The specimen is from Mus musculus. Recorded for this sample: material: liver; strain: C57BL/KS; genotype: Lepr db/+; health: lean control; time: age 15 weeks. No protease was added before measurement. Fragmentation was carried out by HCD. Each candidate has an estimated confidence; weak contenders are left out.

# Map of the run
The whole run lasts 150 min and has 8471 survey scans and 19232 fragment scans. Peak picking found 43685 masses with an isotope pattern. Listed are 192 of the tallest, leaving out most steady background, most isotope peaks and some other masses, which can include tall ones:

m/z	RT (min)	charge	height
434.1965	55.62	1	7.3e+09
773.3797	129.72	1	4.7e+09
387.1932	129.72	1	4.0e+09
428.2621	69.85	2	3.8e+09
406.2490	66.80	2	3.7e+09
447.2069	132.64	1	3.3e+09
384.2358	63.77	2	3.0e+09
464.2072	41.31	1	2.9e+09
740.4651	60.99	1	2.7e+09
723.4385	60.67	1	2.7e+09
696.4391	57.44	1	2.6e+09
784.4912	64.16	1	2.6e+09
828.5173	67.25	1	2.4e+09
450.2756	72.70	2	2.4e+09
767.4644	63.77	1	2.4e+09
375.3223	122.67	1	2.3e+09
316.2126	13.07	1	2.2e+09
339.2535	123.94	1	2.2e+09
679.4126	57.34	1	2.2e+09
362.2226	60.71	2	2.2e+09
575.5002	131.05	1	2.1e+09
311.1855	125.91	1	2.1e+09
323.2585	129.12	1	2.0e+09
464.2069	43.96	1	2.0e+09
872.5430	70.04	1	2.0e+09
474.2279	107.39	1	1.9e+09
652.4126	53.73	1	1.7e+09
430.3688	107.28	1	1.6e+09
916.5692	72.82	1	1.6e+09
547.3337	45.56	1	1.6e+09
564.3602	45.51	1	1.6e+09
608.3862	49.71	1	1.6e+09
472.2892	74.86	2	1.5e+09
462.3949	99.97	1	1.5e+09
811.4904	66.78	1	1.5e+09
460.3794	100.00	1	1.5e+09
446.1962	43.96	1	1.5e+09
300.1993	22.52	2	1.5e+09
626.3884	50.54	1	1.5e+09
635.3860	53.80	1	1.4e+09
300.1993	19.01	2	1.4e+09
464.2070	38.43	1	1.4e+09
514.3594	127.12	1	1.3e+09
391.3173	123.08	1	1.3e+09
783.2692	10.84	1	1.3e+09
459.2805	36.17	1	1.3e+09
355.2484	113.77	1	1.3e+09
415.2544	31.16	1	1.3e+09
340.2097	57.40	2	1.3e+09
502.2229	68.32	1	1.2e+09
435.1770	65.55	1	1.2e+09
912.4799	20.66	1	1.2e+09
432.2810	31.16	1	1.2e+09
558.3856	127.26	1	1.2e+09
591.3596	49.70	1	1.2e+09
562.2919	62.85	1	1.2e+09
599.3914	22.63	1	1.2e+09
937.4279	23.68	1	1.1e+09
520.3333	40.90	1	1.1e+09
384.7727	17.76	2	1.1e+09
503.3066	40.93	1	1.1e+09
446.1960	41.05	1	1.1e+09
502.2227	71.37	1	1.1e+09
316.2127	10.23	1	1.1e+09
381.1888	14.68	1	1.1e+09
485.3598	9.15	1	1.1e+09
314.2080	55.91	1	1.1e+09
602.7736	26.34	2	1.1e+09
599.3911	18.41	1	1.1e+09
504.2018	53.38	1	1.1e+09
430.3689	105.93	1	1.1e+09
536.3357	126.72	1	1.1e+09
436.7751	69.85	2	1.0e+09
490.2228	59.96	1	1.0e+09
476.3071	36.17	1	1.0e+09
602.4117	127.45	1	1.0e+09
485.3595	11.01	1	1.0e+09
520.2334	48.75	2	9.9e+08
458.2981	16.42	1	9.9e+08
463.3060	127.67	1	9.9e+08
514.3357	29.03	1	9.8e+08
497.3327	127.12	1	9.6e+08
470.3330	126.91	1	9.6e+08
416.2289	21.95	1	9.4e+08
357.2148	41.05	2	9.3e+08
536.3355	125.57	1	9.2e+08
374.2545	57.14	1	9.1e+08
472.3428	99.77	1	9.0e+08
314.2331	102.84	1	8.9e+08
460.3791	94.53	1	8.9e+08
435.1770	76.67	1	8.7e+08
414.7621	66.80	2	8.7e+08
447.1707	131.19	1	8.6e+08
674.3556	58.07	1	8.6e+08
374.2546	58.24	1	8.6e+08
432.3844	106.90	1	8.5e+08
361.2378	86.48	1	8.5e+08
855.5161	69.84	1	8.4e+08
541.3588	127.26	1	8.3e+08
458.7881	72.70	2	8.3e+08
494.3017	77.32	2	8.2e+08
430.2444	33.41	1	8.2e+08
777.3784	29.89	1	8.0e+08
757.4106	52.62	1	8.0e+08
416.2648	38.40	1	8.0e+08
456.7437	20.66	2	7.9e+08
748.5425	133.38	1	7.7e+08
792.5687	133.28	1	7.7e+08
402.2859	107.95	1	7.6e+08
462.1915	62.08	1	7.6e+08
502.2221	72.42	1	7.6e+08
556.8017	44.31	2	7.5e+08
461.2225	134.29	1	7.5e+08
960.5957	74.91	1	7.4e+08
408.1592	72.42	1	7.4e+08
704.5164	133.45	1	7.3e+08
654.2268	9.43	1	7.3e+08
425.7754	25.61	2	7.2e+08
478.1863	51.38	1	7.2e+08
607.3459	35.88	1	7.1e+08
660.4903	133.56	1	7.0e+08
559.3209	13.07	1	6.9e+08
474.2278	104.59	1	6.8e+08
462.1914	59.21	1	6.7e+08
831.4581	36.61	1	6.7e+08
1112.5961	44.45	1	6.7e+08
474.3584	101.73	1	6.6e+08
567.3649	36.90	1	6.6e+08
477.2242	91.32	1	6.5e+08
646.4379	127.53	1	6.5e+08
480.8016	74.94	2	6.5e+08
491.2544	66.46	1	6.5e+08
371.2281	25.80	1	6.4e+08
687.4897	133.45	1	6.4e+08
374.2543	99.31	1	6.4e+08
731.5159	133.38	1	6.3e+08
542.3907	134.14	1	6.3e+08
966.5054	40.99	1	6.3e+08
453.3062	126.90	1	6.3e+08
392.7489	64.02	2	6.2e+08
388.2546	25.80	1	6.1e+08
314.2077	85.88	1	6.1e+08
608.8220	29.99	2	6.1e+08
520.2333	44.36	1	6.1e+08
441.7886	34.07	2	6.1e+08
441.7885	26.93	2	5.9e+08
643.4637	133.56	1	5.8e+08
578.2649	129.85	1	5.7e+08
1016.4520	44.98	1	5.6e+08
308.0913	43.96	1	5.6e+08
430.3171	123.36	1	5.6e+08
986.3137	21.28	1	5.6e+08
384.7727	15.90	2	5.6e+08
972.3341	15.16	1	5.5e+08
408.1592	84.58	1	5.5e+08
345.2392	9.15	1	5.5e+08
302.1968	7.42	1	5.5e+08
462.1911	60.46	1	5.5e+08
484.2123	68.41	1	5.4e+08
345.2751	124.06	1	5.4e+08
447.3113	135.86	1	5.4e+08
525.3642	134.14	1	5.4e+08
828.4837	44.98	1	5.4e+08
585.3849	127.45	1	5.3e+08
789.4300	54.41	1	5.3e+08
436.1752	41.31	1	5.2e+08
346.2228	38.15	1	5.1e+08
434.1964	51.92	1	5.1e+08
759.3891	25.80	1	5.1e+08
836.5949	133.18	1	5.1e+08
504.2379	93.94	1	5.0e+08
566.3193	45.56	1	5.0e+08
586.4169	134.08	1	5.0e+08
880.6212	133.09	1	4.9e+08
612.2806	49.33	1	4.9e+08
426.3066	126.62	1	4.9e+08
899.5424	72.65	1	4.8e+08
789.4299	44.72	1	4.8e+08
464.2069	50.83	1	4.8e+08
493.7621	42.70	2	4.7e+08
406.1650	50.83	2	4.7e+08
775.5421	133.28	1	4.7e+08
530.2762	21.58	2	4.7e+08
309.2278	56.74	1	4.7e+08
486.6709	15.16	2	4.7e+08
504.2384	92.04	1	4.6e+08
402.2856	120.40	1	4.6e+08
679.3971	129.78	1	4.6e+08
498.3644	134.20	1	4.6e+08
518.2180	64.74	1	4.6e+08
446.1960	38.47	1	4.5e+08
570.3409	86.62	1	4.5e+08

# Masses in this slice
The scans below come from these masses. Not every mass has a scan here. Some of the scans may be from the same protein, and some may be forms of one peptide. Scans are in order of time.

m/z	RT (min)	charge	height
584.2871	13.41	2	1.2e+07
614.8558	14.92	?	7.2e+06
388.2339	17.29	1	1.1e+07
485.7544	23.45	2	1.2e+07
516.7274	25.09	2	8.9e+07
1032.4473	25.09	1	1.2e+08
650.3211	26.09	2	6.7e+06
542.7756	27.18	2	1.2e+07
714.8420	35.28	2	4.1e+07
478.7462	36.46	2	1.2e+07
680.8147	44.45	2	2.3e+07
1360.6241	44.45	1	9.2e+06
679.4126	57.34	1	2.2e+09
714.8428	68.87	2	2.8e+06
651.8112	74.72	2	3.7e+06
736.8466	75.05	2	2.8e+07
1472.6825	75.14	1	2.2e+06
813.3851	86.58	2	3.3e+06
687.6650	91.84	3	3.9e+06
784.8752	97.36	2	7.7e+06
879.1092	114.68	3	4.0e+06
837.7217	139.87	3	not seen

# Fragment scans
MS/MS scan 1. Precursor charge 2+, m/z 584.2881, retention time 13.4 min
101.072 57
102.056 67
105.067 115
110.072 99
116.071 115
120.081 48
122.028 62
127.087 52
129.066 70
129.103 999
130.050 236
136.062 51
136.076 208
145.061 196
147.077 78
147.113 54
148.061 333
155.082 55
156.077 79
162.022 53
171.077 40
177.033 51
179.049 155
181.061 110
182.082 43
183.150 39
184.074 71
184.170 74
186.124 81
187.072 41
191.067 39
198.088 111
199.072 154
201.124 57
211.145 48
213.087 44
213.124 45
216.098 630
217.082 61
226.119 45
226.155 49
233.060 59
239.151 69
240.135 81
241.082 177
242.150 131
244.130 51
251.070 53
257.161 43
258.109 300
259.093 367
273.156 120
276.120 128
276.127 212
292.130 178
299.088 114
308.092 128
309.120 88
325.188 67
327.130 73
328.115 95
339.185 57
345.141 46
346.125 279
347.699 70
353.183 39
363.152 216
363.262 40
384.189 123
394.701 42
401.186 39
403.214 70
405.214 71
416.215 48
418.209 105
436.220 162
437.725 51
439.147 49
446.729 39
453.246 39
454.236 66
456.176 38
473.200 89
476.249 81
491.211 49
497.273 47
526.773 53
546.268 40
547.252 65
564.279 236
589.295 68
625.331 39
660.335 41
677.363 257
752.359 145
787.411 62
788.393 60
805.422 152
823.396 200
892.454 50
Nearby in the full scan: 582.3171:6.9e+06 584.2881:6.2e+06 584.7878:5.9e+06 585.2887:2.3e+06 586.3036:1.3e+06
First choice: SGKYQLQSQE
ID confidence: near certain, 99%
Runners-up: none found
From: Fatty acid-binding protein, liver (Fabp1, P12710)
Ion assignments: y2-NH3+ 259.093 | y1+ 148.061 | y2-H2O+ 258.109 | y3-NH3+ 346.125 | b6+ 677.363 | y1-H2O+ 130.050 | b5+ 564.279 | y3+ 363.152 | Imm-Y 136.076 | b2+ 145.061 | b4+ 436.220 | b7+ 805.422 | y2+ 276.120 | b3+ 273.156 | b4-H2O+ 418.209 | y4-H2O+ 473.200 | YQL internal 405.214 | b7++ 403.214 | Imm-E 102.056 | b5-NH3+ 547.252 | b7-H2O+ 787.411 | b7-NH3+ 788.393 | b6++ 339.185 | Imm-Q 101.072 | b8-H2O++ 437.725 | b8+ 892.454 | y4+ 491.211 | y3-H2O+ 345.141 | b7-NH3++ 394.701 | b6-NH3+ 660.335 | b5-H2O+ 546.268 | b8++ 446.729

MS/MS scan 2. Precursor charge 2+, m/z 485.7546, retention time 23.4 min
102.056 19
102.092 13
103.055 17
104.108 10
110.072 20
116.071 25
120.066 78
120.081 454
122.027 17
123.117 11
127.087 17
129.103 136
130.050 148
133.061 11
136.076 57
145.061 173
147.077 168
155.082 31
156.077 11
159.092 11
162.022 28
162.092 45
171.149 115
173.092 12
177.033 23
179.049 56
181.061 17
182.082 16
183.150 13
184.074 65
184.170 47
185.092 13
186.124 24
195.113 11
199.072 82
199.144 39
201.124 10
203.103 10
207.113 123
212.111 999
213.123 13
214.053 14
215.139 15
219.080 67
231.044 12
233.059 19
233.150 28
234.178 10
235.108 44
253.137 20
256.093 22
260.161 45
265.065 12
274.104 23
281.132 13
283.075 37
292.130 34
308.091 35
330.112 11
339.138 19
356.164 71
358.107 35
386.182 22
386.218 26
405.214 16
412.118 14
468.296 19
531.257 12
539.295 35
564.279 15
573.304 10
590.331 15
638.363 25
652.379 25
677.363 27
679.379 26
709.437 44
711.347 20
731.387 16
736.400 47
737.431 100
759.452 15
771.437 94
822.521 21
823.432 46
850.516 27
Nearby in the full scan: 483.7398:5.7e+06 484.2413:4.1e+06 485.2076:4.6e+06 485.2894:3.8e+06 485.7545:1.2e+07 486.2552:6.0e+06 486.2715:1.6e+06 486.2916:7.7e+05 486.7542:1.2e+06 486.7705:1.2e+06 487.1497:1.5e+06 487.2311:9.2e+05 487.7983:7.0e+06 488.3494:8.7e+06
First choice: FSGKYQLQ
ID confidence: near certain, 98%
Runners-up: none found
From: Fatty acid-binding protein, liver (Fabp1, P12710)
Ion assignments: Imm-F 120.081 | y1+ 147.077 | y1-NH3+ 130.050 | a2+ 207.113 | Imm-Y 136.076 | y6+ 736.400 | y7+ 823.432 | y2+ 260.161 | b2+ 235.108 | b3+ 292.130 | y5+ 679.379 | b6+ 711.347 | YQL internal 405.214

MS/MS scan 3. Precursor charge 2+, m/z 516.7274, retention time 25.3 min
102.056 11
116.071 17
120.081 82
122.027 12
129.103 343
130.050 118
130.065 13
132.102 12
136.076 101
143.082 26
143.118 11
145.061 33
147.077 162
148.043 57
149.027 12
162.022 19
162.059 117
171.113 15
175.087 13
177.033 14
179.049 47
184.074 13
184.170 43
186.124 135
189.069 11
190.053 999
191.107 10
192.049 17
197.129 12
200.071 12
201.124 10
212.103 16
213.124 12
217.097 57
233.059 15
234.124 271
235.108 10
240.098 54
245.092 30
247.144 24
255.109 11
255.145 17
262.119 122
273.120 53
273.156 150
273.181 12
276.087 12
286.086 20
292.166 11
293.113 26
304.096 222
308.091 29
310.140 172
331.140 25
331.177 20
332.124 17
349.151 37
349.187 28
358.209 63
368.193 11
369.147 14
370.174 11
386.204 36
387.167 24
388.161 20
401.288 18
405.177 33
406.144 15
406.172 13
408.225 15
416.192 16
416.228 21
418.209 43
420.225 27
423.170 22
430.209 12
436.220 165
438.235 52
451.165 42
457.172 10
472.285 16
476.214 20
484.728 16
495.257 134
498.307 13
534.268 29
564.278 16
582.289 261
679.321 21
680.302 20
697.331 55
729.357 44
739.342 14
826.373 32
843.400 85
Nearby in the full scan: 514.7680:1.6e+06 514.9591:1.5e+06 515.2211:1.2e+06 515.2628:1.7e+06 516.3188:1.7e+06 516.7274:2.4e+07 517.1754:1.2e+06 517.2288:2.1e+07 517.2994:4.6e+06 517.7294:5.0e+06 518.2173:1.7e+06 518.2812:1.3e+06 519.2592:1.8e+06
First choice: [Acetyl]-M[Oxidation]NFSGKYQ
ID confidence: near certain, 99%
Runners-up: none found
From: Fatty acid-binding protein, liver (Fabp1, P12710)
Ion assignments: b1+ 190.053 | NF-CO internal 234.124 | y5+ 582.289 | b2+ 304.096 | y2+ 310.140 | SGKY internal 436.220 | y1+ 147.077 | SGK internal 273.156 | GK internal 186.124 | y4+ 495.257 | NF internal 262.119 | y1-NH3+ 130.050 | a1+ 162.059 | Imm-Y 136.076 | y7+ 843.400 | Imm-F 120.081 | FS-H2O internal 217.097 | b2-CH4SO+ 240.098 | y3+ 438.235 | y6+ 729.357 | b3+ 451.165 | NFS internal 349.151 | SG internal 145.061 | y7-NH3+ 826.373 | GKY internal 349.187 | y3-H2O+ 420.225 | y2-NH3+ 293.113 | NFS-H2O internal 331.140 | b3-CH4SO+ 387.167 | a3+ 423.170 | b2-H2O+ 286.086 | SGK-H2O internal 255.145 | y5-H2O+ 564.278 | precursor-CH4SO++ 484.728 | NFSG internal 406.172 | KY internal 292.166 | FS internal 235.108

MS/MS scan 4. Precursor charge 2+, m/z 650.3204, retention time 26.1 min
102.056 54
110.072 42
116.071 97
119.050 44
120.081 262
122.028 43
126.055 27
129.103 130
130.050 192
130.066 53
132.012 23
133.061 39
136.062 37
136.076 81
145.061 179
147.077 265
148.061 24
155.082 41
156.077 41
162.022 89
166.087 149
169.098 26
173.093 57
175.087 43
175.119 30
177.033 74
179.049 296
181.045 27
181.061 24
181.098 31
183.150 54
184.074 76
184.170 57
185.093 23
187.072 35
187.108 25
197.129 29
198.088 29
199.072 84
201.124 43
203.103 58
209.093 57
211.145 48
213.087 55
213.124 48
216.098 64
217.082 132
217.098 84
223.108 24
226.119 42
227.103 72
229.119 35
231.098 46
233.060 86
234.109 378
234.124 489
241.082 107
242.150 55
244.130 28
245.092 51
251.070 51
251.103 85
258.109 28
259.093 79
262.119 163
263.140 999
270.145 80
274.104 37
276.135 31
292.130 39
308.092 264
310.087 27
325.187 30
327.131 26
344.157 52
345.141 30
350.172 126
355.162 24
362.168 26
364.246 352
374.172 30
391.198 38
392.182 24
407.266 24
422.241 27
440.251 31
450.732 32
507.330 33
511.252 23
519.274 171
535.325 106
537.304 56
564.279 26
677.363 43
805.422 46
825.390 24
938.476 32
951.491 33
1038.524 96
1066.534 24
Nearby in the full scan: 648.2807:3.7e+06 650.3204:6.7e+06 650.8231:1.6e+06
First choice: NFSGKYQLQSQ
ID confidence: near certain, 99%
Runners-up: none found
From: Fatty acid-binding protein, liver (Fabp1, P12710)
Ion assignments: a2+ 234.124 | y2+ 234.109 | y1+ 147.077 | Imm-F 120.081 | y1-NH3+ 130.050 | b2+ 262.119 | y2-NH3+ 217.082 | y9+ 1038.524 | Imm-Y 136.076 | y2-H2O+ 216.098 | y3-H2O+ 344.157 | b2-NH3+ 245.092 | FSG internal 292.130 | y8+ 951.491 | b8+ 938.476 | y3-NH3+ 345.141 | y3+ 362.168 | b7+ 825.390 | b9+ 1066.534 | y9-NH3++ 511.252

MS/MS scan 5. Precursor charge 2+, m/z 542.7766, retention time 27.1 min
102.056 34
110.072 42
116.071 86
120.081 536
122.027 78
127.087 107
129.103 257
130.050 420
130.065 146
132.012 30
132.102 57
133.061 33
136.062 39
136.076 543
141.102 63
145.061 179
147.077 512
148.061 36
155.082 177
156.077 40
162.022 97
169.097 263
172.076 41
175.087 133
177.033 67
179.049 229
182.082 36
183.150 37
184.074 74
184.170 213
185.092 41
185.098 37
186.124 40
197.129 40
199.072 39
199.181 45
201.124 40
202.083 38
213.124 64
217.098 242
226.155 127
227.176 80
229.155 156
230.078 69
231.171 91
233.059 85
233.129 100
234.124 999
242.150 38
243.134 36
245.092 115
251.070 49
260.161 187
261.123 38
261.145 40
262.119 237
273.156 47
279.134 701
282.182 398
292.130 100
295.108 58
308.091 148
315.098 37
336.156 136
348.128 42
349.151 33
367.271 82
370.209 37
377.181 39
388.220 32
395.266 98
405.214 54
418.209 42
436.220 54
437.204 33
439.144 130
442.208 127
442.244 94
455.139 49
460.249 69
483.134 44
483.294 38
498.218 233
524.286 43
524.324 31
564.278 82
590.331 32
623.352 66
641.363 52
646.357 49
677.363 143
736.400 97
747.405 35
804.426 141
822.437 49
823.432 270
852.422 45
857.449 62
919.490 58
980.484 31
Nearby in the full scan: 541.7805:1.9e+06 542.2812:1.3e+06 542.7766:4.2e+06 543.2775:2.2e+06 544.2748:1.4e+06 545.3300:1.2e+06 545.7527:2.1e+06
Against scan 2, this peptide measures about 114.04 Da heavier. Shared peaks include scan 2's y1+, y2+, y6+ and y7+. Shifted by that mass: scan 2's b2+ to 349.151 (b3+ here).
First choice: NFSGKYQLQ
ID confidence: very likely, 95%
Runners-up: none found
From: Fatty acid-binding protein, liver (Fabp1, P12710)
Ion assignments: a2+ 234.124 | Imm-Y 136.076 | Imm-F 120.081 | y1+ 147.077 | y1-NH3+ 130.050 | y7+ 823.432 | b2+ 262.119 | y2+ 260.161 | b2-NH3+ 245.092 | FSG internal 292.130 | y6+ 736.400 | YQL internal 405.214 | SGKY internal 436.220 | SGK internal 273.156 | y2-H2O+ 242.150 | y3-H2O+ 370.209 | y2-NH3+ 243.134 | b3+ 349.151 | y3+ 388.220

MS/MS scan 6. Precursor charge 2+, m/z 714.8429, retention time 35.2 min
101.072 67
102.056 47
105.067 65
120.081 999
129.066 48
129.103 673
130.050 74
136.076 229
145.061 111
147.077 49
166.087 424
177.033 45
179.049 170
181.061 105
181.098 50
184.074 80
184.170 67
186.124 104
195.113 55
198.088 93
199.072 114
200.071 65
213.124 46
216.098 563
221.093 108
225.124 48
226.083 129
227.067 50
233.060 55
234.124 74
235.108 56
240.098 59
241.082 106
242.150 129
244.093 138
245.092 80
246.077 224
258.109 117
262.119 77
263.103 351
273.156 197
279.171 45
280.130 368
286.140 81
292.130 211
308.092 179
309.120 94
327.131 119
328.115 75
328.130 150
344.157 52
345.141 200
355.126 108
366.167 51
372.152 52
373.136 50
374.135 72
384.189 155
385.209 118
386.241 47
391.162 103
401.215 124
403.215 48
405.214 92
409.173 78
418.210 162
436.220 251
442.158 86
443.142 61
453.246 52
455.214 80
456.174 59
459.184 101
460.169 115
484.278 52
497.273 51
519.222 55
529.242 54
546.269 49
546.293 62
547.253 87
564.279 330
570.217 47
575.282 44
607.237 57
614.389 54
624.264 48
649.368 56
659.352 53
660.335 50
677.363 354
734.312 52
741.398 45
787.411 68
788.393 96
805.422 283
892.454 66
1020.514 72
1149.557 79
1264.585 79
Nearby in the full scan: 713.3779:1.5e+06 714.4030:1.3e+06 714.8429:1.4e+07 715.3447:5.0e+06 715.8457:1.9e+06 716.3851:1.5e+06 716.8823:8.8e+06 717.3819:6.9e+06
Relative to scan 1, this peptide measures about 261.11 Da heavier. The peaks in common include scan 1's b2+, b3+, b4+, b5+, b6+, b7+, b7++ and b8+. Moved by the same mass: scan 1's y1+ to 409.173 (y3+ here), y3+ to 624.264 (y5+ here).
First choice: SGKYQLQSQENF
ID confidence: near certain, 99%
Runners-up: none found
From: Fatty acid-binding protein, liver (Fabp1, P12710)
Ion assignments: Imm-F 120.081 | QS internal 216.098 | y1+ 166.087 | y2+ 280.130 | b6+ 677.363 | y2-NH3+ 263.103 | b5+ 564.279 | b7+ 805.422 | b4+ 436.220 | Imm-Y 136.076 | YQ internal 292.130 | SQE internal 345.141 | b3+ 273.156 | b4-H2O+ 418.210 | EN internal 244.093 | QL internal 242.150 | EN-H2O internal 226.083 | SQE-H2O internal 327.131 | QE internal 258.109 | b2+ 145.061 | GK internal 186.124 | y3-H2O+ 391.162 | SQEN internal 459.184 | b7-NH3+ 788.393 | QS-H2O internal 198.088 | YQL internal 405.214 | b5-NH3+ 547.253 | b10+ 1149.557 | y3+ 409.173 | y2-H2O+ 262.119 | b9+ 1020.514 | b7-H2O+ 787.411 | Imm-Q 101.072 | b8+ 892.454 | QE-H2O internal 240.098 | y5-NH3+ 607.237 | a6+ 649.368 | y4-H2O+ 519.222 | b6-H2O+ 659.352 | QSQ internal 344.157 | QEN internal 372.152 | y6-H2O+ 734.312 | b6-NH3+ 660.335 | b5-H2O+ 546.269 | y5+ 624.264 | b7++ 403.215 | Imm-E 102.056 | b10++ 575.282

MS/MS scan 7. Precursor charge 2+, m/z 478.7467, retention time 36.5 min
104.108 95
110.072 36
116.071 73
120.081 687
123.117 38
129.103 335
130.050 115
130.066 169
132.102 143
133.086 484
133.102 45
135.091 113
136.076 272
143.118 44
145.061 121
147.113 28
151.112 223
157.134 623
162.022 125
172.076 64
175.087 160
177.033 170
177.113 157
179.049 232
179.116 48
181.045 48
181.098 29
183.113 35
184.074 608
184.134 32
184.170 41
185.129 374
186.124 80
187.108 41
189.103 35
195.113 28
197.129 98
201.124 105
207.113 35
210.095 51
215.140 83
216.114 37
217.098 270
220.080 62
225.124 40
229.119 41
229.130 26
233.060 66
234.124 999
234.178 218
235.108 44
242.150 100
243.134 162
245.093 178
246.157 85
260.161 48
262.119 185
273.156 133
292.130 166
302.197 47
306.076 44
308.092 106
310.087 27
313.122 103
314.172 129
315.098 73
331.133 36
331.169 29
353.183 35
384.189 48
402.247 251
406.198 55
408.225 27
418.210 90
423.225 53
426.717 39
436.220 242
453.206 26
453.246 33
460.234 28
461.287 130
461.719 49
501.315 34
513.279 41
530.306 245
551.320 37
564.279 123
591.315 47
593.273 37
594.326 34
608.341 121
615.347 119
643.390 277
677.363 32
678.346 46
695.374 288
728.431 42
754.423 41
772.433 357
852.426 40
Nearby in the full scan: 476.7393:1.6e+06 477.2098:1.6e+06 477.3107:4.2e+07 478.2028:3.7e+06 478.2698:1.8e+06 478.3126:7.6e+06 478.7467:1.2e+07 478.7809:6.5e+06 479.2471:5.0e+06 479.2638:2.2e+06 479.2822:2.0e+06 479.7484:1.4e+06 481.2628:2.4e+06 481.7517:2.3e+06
Relative to scan 5, the neutral mass is about 128.06 Da lighter. Shared peaks include that scan's b2+. Moved by the same mass: scan 5's y2+ to 132.102 (y1+ here), y3+ to 260.161 (y2+ here), y6+ to 608.341 (y5+ here), y7+ to 695.374 (y6+ here).
First choice: NFSGKYQL
ID confidence: near certain, 99%
Runners-up: none found
From: Fatty acid-binding protein, liver (Fabp1, P12710)
Ion assignments: a2+ 234.124 | Imm-F 120.081 | y6+ 695.374 | Imm-Y 136.076 | SGKY internal 436.220 | b2+ 262.119 | b2-NH3+ 245.093 | FSG internal 292.130 | y2-NH3+ 243.134 | y1+ 132.102 | SGK internal 273.156 | y5+ 608.341 | y2-H2O+ 242.150 | y3-NH3+ 406.198 | y3+ 423.225 | y2+ 260.161 | y5-NH3+ 591.315 | y6-NH3+ 678.346 | y4+ 551.320 | y6-H2O+ 677.363

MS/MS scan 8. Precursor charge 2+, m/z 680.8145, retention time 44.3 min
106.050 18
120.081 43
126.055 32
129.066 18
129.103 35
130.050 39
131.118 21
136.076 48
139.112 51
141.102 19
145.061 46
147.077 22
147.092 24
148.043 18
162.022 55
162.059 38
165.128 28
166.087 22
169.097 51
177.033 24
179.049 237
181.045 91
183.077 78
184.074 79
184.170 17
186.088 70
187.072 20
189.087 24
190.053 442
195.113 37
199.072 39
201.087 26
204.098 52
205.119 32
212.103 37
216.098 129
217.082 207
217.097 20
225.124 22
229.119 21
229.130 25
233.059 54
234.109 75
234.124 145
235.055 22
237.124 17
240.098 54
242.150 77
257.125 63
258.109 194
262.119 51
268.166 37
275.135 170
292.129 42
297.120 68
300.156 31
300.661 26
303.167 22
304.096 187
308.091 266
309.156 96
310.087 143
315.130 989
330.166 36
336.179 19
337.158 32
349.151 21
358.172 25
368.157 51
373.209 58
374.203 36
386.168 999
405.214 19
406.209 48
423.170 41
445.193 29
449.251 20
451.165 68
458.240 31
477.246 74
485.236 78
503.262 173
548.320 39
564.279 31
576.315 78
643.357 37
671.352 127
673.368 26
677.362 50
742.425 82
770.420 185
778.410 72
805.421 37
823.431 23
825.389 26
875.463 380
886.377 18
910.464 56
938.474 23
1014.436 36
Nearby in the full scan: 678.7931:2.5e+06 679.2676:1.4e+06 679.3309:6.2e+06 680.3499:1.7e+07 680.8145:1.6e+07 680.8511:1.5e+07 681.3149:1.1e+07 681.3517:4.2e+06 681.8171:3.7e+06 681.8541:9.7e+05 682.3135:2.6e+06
Against scan 3, this peptide measures about 328.17 Da heavier. Recurring here: that scan's b1+, b2+ and b3+. Shifted by that mass: scan 3's y4+ to 823.431 (y7+ here), y5+ to 910.464 (y8+ here).
First choice: [Acetyl]-M[Oxidation]NFSGKYQLQS
ID confidence: near certain, 99%
Runners-up: none found
From: Fatty acid-binding protein, liver (Fabp1, P12710)
Ion assignments: b1+ 190.053 | y2-NH3+ 217.082 | b2+ 304.096 | y2-H2O+ 216.098 | y2+ 234.109 | b3+ 451.165 | y8+ 910.464 | b2-CH4SO+ 240.098 | Imm-Y 136.076 | Imm-F 120.081 | a3+ 423.170 | a1+ 162.059 | y7-H2O+ 805.421 | y3-NH3+ 330.166 | b8+ 1014.436 | y7+ 823.431 | y1+ 106.050 | b7+ 886.377

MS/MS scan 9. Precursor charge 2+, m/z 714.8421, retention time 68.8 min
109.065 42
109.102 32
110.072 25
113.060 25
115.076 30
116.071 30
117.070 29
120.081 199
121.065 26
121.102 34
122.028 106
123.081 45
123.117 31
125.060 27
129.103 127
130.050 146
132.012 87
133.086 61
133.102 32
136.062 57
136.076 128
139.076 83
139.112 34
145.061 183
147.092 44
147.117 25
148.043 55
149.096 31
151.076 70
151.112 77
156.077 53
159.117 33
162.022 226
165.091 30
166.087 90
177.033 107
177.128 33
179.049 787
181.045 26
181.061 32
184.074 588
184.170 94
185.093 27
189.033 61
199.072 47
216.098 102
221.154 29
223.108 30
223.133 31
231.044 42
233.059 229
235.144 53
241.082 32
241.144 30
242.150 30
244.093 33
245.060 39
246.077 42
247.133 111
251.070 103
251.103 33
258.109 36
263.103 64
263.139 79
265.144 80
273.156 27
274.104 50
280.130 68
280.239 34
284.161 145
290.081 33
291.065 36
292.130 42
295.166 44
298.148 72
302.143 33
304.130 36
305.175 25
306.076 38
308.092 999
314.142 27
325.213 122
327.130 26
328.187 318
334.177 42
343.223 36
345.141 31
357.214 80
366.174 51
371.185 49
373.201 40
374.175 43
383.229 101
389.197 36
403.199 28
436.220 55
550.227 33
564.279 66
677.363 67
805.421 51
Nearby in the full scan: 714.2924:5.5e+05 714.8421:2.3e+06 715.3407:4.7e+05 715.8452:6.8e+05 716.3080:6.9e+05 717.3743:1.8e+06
Same precursor as scan 6, but 34 min later. Shared peaks include scan 6's b2+, b3+, b4+, b5+, b6+, b7+, y1+ and y2+.
First choice: SGKYQLQSQENF
ID confidence: very likely, 90%
Runners-up: none found
From: Fatty acid-binding protein, liver (Fabp1, P12710)
Ion assignments: Imm-F 120.081 | b2+ 145.061 | Imm-Y 136.076 | y1+ 166.087 | y2+ 280.130 | b6+ 677.363 | b5+ 564.279 | y2-NH3+ 263.103 | b4+ 436.220 | b7+ 805.421 | b3+ 273.156

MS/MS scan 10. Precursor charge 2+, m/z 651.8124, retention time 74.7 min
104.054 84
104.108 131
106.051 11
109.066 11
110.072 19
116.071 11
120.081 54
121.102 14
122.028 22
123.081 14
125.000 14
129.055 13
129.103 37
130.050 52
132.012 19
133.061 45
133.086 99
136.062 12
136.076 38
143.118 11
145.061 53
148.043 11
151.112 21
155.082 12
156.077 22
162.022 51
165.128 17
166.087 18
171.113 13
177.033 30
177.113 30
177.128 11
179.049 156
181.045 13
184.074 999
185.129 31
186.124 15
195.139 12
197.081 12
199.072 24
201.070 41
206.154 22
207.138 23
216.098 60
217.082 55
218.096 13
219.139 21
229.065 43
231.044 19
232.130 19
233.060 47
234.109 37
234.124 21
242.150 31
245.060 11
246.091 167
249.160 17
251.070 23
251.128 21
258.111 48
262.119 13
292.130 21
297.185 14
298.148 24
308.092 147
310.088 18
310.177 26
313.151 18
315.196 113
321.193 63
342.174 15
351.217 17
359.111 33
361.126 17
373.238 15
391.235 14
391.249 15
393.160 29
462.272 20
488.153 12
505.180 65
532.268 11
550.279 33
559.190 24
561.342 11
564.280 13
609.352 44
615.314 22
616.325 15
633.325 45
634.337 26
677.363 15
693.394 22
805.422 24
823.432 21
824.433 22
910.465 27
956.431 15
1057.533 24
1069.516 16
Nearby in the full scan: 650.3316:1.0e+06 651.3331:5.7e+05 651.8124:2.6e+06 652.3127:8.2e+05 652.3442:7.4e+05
Against scan 8, the neutral mass is about 58.00 Da lighter. The peaks in common include scan 8's y1+, y2+, y7+ and y8+. Moved by the same mass: scan 8's b2+ to 246.091, b3+ to 393.160, b8+ to 956.431.
First choice: MNFSGKYQLQS
ID confidence: near certain, 99%
Runners-up: none found
From: Fatty acid-binding protein, liver (Fabp1, P12710)
Ion assignments: b2+ 246.091 | Imm-M 104.054 | y2-H2O+ 216.098 | y2-NH3+ 217.082 | Imm-F 120.081 | b2-NH3+ 229.065 | Imm-Y 136.076 | y2+ 234.109 | b3+ 393.160 | y8+ 910.465 | y7-H2O+ 805.422 | y9+ 1057.533 | y7+ isotope 824.433 | y7+ 823.432 | b9+ 1069.516 | b8+ 956.431 | a2+ 218.096 | y1+ 106.051

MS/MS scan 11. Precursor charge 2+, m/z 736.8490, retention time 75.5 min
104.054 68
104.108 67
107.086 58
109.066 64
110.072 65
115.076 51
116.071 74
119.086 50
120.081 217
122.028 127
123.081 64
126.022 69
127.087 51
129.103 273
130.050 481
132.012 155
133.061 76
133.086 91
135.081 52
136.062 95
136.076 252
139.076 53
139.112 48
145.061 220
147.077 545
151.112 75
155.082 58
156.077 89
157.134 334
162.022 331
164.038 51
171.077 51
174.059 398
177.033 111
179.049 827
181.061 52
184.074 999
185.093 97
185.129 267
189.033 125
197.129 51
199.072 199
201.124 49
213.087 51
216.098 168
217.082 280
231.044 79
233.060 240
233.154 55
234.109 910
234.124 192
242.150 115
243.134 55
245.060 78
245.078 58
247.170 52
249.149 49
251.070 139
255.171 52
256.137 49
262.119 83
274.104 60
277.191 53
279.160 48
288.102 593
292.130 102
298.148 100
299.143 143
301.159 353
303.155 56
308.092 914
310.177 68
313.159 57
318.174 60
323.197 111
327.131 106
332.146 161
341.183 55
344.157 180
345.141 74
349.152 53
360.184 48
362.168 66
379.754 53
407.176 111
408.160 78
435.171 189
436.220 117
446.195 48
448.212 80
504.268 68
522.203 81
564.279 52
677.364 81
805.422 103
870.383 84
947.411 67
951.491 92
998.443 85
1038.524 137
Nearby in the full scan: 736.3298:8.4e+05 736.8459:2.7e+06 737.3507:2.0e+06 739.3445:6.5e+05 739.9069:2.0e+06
Against scan 4, the neutral mass is about 173.06 Da heavier. The peaks in common include that scan's y1+, y2+, y3+, y8+ and y9+. Moved by the same mass: scan 4's b2+ to 435.171 (b3+ here), b7+ to 998.443 (b8+ here).
First choice: [Acetyl]-MNFSGKYQLQSQ
ID confidence: near certain, 99%
Runners-up: none found
From: Fatty acid-binding protein, liver (Fabp1, P12710)
Ion assignments: y2+ 234.109 | b2+ 288.102 | y1+ 147.077 | y1-NH3+ 130.050 | b1+ 174.059 | y2-NH3+ 217.082 | Imm-Y 136.076 | Imm-F 120.081 | b3+ 435.171 | y3-H2O+ 344.157 | y2-H2O+ 216.098 | y9+ 1038.524 | SGKY internal 436.220 | a3+ 407.176 | FSG internal 292.130 | y8+ 951.491 | b8+ 998.443 | b7+ 870.383 | b4+ 522.203 | y3-NH3+ 345.141 | Imm-M 104.054 | y3+ 362.168 | NFS internal 349.152

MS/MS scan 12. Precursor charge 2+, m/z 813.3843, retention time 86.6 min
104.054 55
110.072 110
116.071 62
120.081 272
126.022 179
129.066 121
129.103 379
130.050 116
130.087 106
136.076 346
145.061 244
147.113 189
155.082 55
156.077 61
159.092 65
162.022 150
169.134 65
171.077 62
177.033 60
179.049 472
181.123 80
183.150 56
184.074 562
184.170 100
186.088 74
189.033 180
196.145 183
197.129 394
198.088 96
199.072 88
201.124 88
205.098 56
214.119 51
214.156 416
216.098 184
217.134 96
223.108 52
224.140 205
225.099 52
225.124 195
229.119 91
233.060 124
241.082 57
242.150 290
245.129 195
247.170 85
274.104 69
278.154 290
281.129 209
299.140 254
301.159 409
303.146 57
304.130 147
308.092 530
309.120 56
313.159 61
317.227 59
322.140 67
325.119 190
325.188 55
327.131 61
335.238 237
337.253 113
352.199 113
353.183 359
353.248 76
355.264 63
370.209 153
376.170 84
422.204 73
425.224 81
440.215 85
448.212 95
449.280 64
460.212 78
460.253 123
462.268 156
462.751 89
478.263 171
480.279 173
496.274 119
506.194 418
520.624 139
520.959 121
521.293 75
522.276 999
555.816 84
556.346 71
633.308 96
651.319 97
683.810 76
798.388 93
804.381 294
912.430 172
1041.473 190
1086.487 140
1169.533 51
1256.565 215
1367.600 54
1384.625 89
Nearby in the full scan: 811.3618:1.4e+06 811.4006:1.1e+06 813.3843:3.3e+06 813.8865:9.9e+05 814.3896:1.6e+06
First choice: QLQSQENFEPFMK
ID confidence: near certain, 99%
Runners-up: none found
From: Fatty acid-binding protein, liver (Fabp1, P12710)
Ion assignments: y4+ 522.276 | a2+ 214.156 | y1-H2O+ 129.103 | b3-NH3+ 353.183 | precursor-H2O++ 804.381 | y2+ 278.154 | b2+ 242.150 | Imm-F 120.081 | y10+ 1256.565 | b2-H2O+ 224.140 | b2-NH3+ 225.124 | y8+ 1041.473 | y1+ 147.113 | y7+ 912.430 | b3+ 370.209 | b9-H2O+ 1086.487 | b3-H2O+ 352.199 | y1-NH3+ 130.087 | y5+ 651.319 | y5-H2O+ 633.308 | y6+ 798.388 | y11+ 1384.625 | b4-NH3+ 440.215 | PFM internal 376.170 | y3+ 425.224 | y11-H2O++ 683.810 | Imm-M 104.054 | y11-NH3+ 1367.600 | y9+ 1169.533

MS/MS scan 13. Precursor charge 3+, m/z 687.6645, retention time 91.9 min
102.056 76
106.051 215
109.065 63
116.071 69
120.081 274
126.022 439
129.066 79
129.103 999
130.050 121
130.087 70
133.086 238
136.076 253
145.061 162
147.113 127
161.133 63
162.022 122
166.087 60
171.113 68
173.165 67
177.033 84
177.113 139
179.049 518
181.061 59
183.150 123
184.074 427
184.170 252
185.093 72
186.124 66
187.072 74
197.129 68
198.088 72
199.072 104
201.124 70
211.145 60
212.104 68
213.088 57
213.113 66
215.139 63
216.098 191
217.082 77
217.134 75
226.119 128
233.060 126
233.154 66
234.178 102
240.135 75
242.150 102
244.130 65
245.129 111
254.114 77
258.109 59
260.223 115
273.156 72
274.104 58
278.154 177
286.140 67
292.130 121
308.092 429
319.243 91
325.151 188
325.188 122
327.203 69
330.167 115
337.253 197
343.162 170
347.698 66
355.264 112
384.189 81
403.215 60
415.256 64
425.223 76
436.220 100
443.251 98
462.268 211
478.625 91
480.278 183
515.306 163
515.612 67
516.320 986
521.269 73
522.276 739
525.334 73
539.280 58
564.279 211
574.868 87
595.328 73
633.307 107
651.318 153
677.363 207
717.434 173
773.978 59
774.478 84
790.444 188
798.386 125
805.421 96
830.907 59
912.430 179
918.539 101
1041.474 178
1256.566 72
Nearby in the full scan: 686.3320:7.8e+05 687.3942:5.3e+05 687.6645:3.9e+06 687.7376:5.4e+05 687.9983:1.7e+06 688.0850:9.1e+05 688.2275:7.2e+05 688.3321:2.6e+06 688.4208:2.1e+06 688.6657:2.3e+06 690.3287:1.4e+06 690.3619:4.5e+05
Against scan 12, the neutral mass is about 435.22 Da heavier. The peaks in common include that scan's y2+, y3+, y4+, y5+, y6+, y7+, y8+ and y10+. Moved by the same mass: scan 12's b2+ to 677.363 (b6+ here), b3+ to 805.421 (b7+ here).
First choice: SGKYQLQSQENFEPFMK
ID confidence: near certain, 99%
Runners-up: none found
From: Fatty acid-binding protein, liver (Fabp1, P12710)
Ion assignments: y1-H2O+ 129.103 | y4+ 522.276 | Imm-F 120.081 | Imm-Y 136.076 | b5+ 564.279 | b6+ 677.363 | y7+ 912.430 | y8+ 1041.474 | y2+ 278.154 | b2+ 145.061 | y5+ 651.318 | y1+ 147.113 | y6+ 798.386 | y5-H2O+ 633.307 | b4+ 436.220 | b7+ 805.421 | Imm-E 102.056 | y3+ 425.223 | b3+ 273.156 | y10+ 1256.566 | y1-NH3+ 130.087 | y3++ 213.113 | b7++ 403.215

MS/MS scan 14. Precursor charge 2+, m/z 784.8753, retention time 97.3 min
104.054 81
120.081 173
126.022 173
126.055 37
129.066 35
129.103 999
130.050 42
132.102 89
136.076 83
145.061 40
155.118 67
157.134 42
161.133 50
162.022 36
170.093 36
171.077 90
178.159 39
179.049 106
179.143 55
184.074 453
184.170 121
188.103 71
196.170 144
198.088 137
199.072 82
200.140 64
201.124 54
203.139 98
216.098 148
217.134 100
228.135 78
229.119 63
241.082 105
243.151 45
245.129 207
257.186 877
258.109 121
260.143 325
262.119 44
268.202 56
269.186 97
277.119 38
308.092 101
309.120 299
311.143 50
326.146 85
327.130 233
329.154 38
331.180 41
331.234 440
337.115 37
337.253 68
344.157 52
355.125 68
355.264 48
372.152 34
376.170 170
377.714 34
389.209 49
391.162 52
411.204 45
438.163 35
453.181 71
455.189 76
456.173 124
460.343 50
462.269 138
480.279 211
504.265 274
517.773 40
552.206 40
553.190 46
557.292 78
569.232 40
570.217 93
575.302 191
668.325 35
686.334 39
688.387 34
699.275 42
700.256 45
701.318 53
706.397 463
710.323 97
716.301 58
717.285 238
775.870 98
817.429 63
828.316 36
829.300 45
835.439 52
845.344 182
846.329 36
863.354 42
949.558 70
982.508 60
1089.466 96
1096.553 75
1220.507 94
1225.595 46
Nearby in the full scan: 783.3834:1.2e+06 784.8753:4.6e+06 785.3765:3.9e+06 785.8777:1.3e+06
First choice: QSQENFEPFMKAI
ID confidence: near certain, 99%
Runners-up: none found
From: Fatty acid-binding protein, liver (Fabp1, P12710)
Ion assignments: y6+ 706.397 | y3+ 331.234 | PFMK internal 504.265 | b6-NH3+ 717.285 | b3-NH3+ 327.130 | PFMKA internal 575.302 | b7-H2O+ 845.344 | Imm-F 120.081 | PFM internal 376.170 | b2+ 216.098 | b2-H2O+ 198.088 | b4-NH3+ 456.173 | precursor-H2O++ 775.870 | y2+ 203.139 | b12-H2O++ 710.323 | b9-H2O+ 1089.466 | b10-H2O+ 1220.507 | b5-NH3+ 570.217 | y1+ 132.102 | b3-H2O+ 326.146 | b2-NH3+ 199.072 | Imm-M 104.054 | b4-H2O+ 455.189 | y9+ 1096.553 | a2+ 188.103 | y7-H2O+ 817.429 | y8+ 982.508 | b6-H2O+ 716.301 | b3+ 344.157 | ENF internal 391.162 | y7+ 835.439 | y10+ 1225.595 | b7+ 863.354 | MKA internal 331.180 | b5-H2O+ 569.232 | b7-NH3+ 846.329 | y11-H2O++ 668.325 | QEN internal 372.152

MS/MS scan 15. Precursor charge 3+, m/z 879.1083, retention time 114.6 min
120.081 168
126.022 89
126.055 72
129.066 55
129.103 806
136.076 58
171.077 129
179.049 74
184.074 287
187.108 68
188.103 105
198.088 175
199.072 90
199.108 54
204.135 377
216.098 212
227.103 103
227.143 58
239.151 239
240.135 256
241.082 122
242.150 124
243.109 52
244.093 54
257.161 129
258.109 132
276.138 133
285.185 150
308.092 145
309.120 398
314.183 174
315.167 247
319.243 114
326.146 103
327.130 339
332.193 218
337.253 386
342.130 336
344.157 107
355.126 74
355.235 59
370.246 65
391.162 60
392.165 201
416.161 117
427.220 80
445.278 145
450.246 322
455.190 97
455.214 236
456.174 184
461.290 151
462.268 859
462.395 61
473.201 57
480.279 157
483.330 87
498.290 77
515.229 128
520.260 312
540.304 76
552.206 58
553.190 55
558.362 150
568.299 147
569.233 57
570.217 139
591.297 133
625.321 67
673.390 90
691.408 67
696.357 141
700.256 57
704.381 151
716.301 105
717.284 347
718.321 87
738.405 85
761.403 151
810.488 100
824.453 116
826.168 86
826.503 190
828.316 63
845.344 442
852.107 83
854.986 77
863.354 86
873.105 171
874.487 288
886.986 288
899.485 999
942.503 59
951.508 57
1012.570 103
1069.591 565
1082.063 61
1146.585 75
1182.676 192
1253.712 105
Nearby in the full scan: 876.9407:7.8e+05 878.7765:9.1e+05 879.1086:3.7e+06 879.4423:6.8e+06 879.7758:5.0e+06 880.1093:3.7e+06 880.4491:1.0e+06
Against scan 14, the neutral mass is about 1066.57 Da heavier. Recurring here: that scan's b2+, b3+ and b7+.
First choice: QSQENFEPFM[Oxidation]KAIGLPEDLIQKG
ID confidence: near certain, 99%
Runners-up: none found
From: Fatty acid-binding protein, liver (Fabp1, P12710)
Ion assignments: y8+ 899.485 | y10+ 1069.591 | b7-H2O+ 845.344 | y2+ 204.135 | b6-NH3+ 717.284 | b3-NH3+ 327.130 | PED internal 342.130 | y8++ 450.246 | PFM[Oxidation]K internal 520.260 | y16++ 886.986 | y3-NH3+ 315.167 | LPED internal 455.214 | y3+ 332.193 | b2+ 216.098 | PFM[Oxidation] internal 392.165 | y11+ 1182.676 | b4-NH3+ 456.174 | b2-H2O+ 198.088 | y3-H2O+ 314.183 | precursor-H2O+++ 873.105 | Imm-F 120.081 | PFM[Oxidation]KAI internal 704.381 | y5+ 558.362 | PEDLI internal 568.299 | y4+ 445.278 | PEDLIQ internal 696.357 | b5-NH3+ 570.217 | M[Oxidation]K internal 276.138 | PFM[Oxidation]KA internal 591.297 | QE internal 258.109 | QK internal 257.161 | IQ internal 242.150 | b3+ 344.157 | a2+ 188.103 | y12+ 1253.712 | b6-H2O+ 716.301 | b3-H2O+ 326.146 | EP internal 227.103 | y9+ 1012.570 | b4-H2O+ 455.190 | b2-NH3+ 199.072 | y6+ 673.390 | b12-H2O++ 718.321 | LIQK internal 483.330 | b7+ 863.354 | y16-CH4SO++ 854.986 | y20++ 1146.585 | y2-NH3+ 187.108 | y13++ 691.408 | IQK internal 370.246 | y19++ 1082.063 | ENF internal 391.162 | y17-H2O++ 942.503 | LIQ internal 355.235 | y17++ 951.508 | b4+ 473.201 | b5-H2O+ 569.233 | EP-CO internal 199.108 | EN internal 244.093

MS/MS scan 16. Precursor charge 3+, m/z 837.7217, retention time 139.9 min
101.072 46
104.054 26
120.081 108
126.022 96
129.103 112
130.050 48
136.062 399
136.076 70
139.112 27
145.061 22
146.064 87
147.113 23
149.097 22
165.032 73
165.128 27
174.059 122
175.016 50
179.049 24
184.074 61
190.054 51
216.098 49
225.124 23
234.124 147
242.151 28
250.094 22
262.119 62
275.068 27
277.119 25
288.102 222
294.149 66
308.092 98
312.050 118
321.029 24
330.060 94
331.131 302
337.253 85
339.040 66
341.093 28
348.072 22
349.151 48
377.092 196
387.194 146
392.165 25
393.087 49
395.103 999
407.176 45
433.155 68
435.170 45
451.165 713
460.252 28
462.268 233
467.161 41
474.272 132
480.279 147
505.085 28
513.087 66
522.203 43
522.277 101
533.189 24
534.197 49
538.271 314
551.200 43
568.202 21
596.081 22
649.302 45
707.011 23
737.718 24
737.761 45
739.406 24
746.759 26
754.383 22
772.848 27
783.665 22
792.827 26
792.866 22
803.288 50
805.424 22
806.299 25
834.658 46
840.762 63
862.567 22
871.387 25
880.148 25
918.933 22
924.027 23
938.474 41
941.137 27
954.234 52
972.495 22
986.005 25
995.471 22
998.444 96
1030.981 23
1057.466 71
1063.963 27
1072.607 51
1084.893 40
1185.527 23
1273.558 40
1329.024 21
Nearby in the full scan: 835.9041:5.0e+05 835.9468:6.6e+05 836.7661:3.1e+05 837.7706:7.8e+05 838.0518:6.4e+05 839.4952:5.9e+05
Relative to scan 11, this peptide measures about 1038.46 Da heavier. Shared peaks include that scan's b1+, b2+, b3+, b4+ and b8+. Shifted by that mass: scan 11's y1+ to 1185.527 (y9+ here).
First choice: [Acetyl]-MNFSGKYQLQSQENFEPFM[Oxidation]K
ID confidence: very likely, 90%
Runners-up: none found
From: Fatty acid-binding protein, liver (Fabp1, P12710)
Ion assignments: y4+ 538.271 | b2+ 288.102 | y4-CH4SO+ 474.272 | b1+ 174.059 | y1-H2O+ 129.103 | Imm-F 120.081 | b8+ 998.444 | a1+ 146.064 | y8+ 1057.466 | Imm-Y 136.076 | y2+ 294.149 | Imm-Q 101.072 | b3+ 435.170 | y5-H2O+ 649.302 | a3+ 407.176 | b4+ 522.203 | Imm-M 104.054 | y2-NH3+ 277.119 | y9+ 1185.527 | y1+ 147.113 | y16++ 995.471

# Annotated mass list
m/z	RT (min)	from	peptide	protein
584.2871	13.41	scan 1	SGKYQLQSQE	Fabp1
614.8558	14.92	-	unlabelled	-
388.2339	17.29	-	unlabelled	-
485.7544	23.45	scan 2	FSGKYQLQ	Fabp1
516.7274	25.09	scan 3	[Acetyl]-M[Oxidation]NFSGKYQ	Fabp1
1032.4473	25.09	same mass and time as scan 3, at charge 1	[Acetyl]-M[Oxidation]NFSGKYQ	Fabp1
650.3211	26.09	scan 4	NFSGKYQLQSQ	Fabp1
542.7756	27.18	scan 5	NFSGKYQLQ	Fabp1
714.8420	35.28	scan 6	SGKYQLQSQENF	Fabp1
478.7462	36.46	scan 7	NFSGKYQL	Fabp1
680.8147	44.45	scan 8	[Acetyl]-M[Oxidation]NFSGKYQLQS	Fabp1
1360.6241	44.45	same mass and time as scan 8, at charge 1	[Acetyl]-M[Oxidation]NFSGKYQLQS	Fabp1
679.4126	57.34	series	likely a PEG-type polymer or detergent, in a series 44.026 Da apart in neutral mass	-
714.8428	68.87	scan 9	SGKYQLQSQENF	Fabp1
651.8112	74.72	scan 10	MNFSGKYQLQS	Fabp1
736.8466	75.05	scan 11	[Acetyl]-MNFSGKYQLQSQ	Fabp1
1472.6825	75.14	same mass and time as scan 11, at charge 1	[Acetyl]-MNFSGKYQLQSQ	Fabp1
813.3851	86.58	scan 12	QLQSQENFEPFMK	Fabp1
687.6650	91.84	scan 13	SGKYQLQSQENFEPFMK	Fabp1
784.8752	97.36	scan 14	QSQENFEPFMKAI	Fabp1
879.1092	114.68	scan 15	QSQENFEPFM[Oxidation]KAIGLPEDLIQKG	Fabp1
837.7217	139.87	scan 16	[Acetyl]-MNFSGKYQLQSQENFEPFM[Oxidation]K	Fabp1

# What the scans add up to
- Scans 1, 2, 3, 4, 5, 6, 7, 8, 9, 10, 11, 12, 13, 14, 15 and 16: 14 peptides of Fatty acid-binding protein, liver (Fabp1, P12710). These scans cover residues 1-32 of its 127 residues.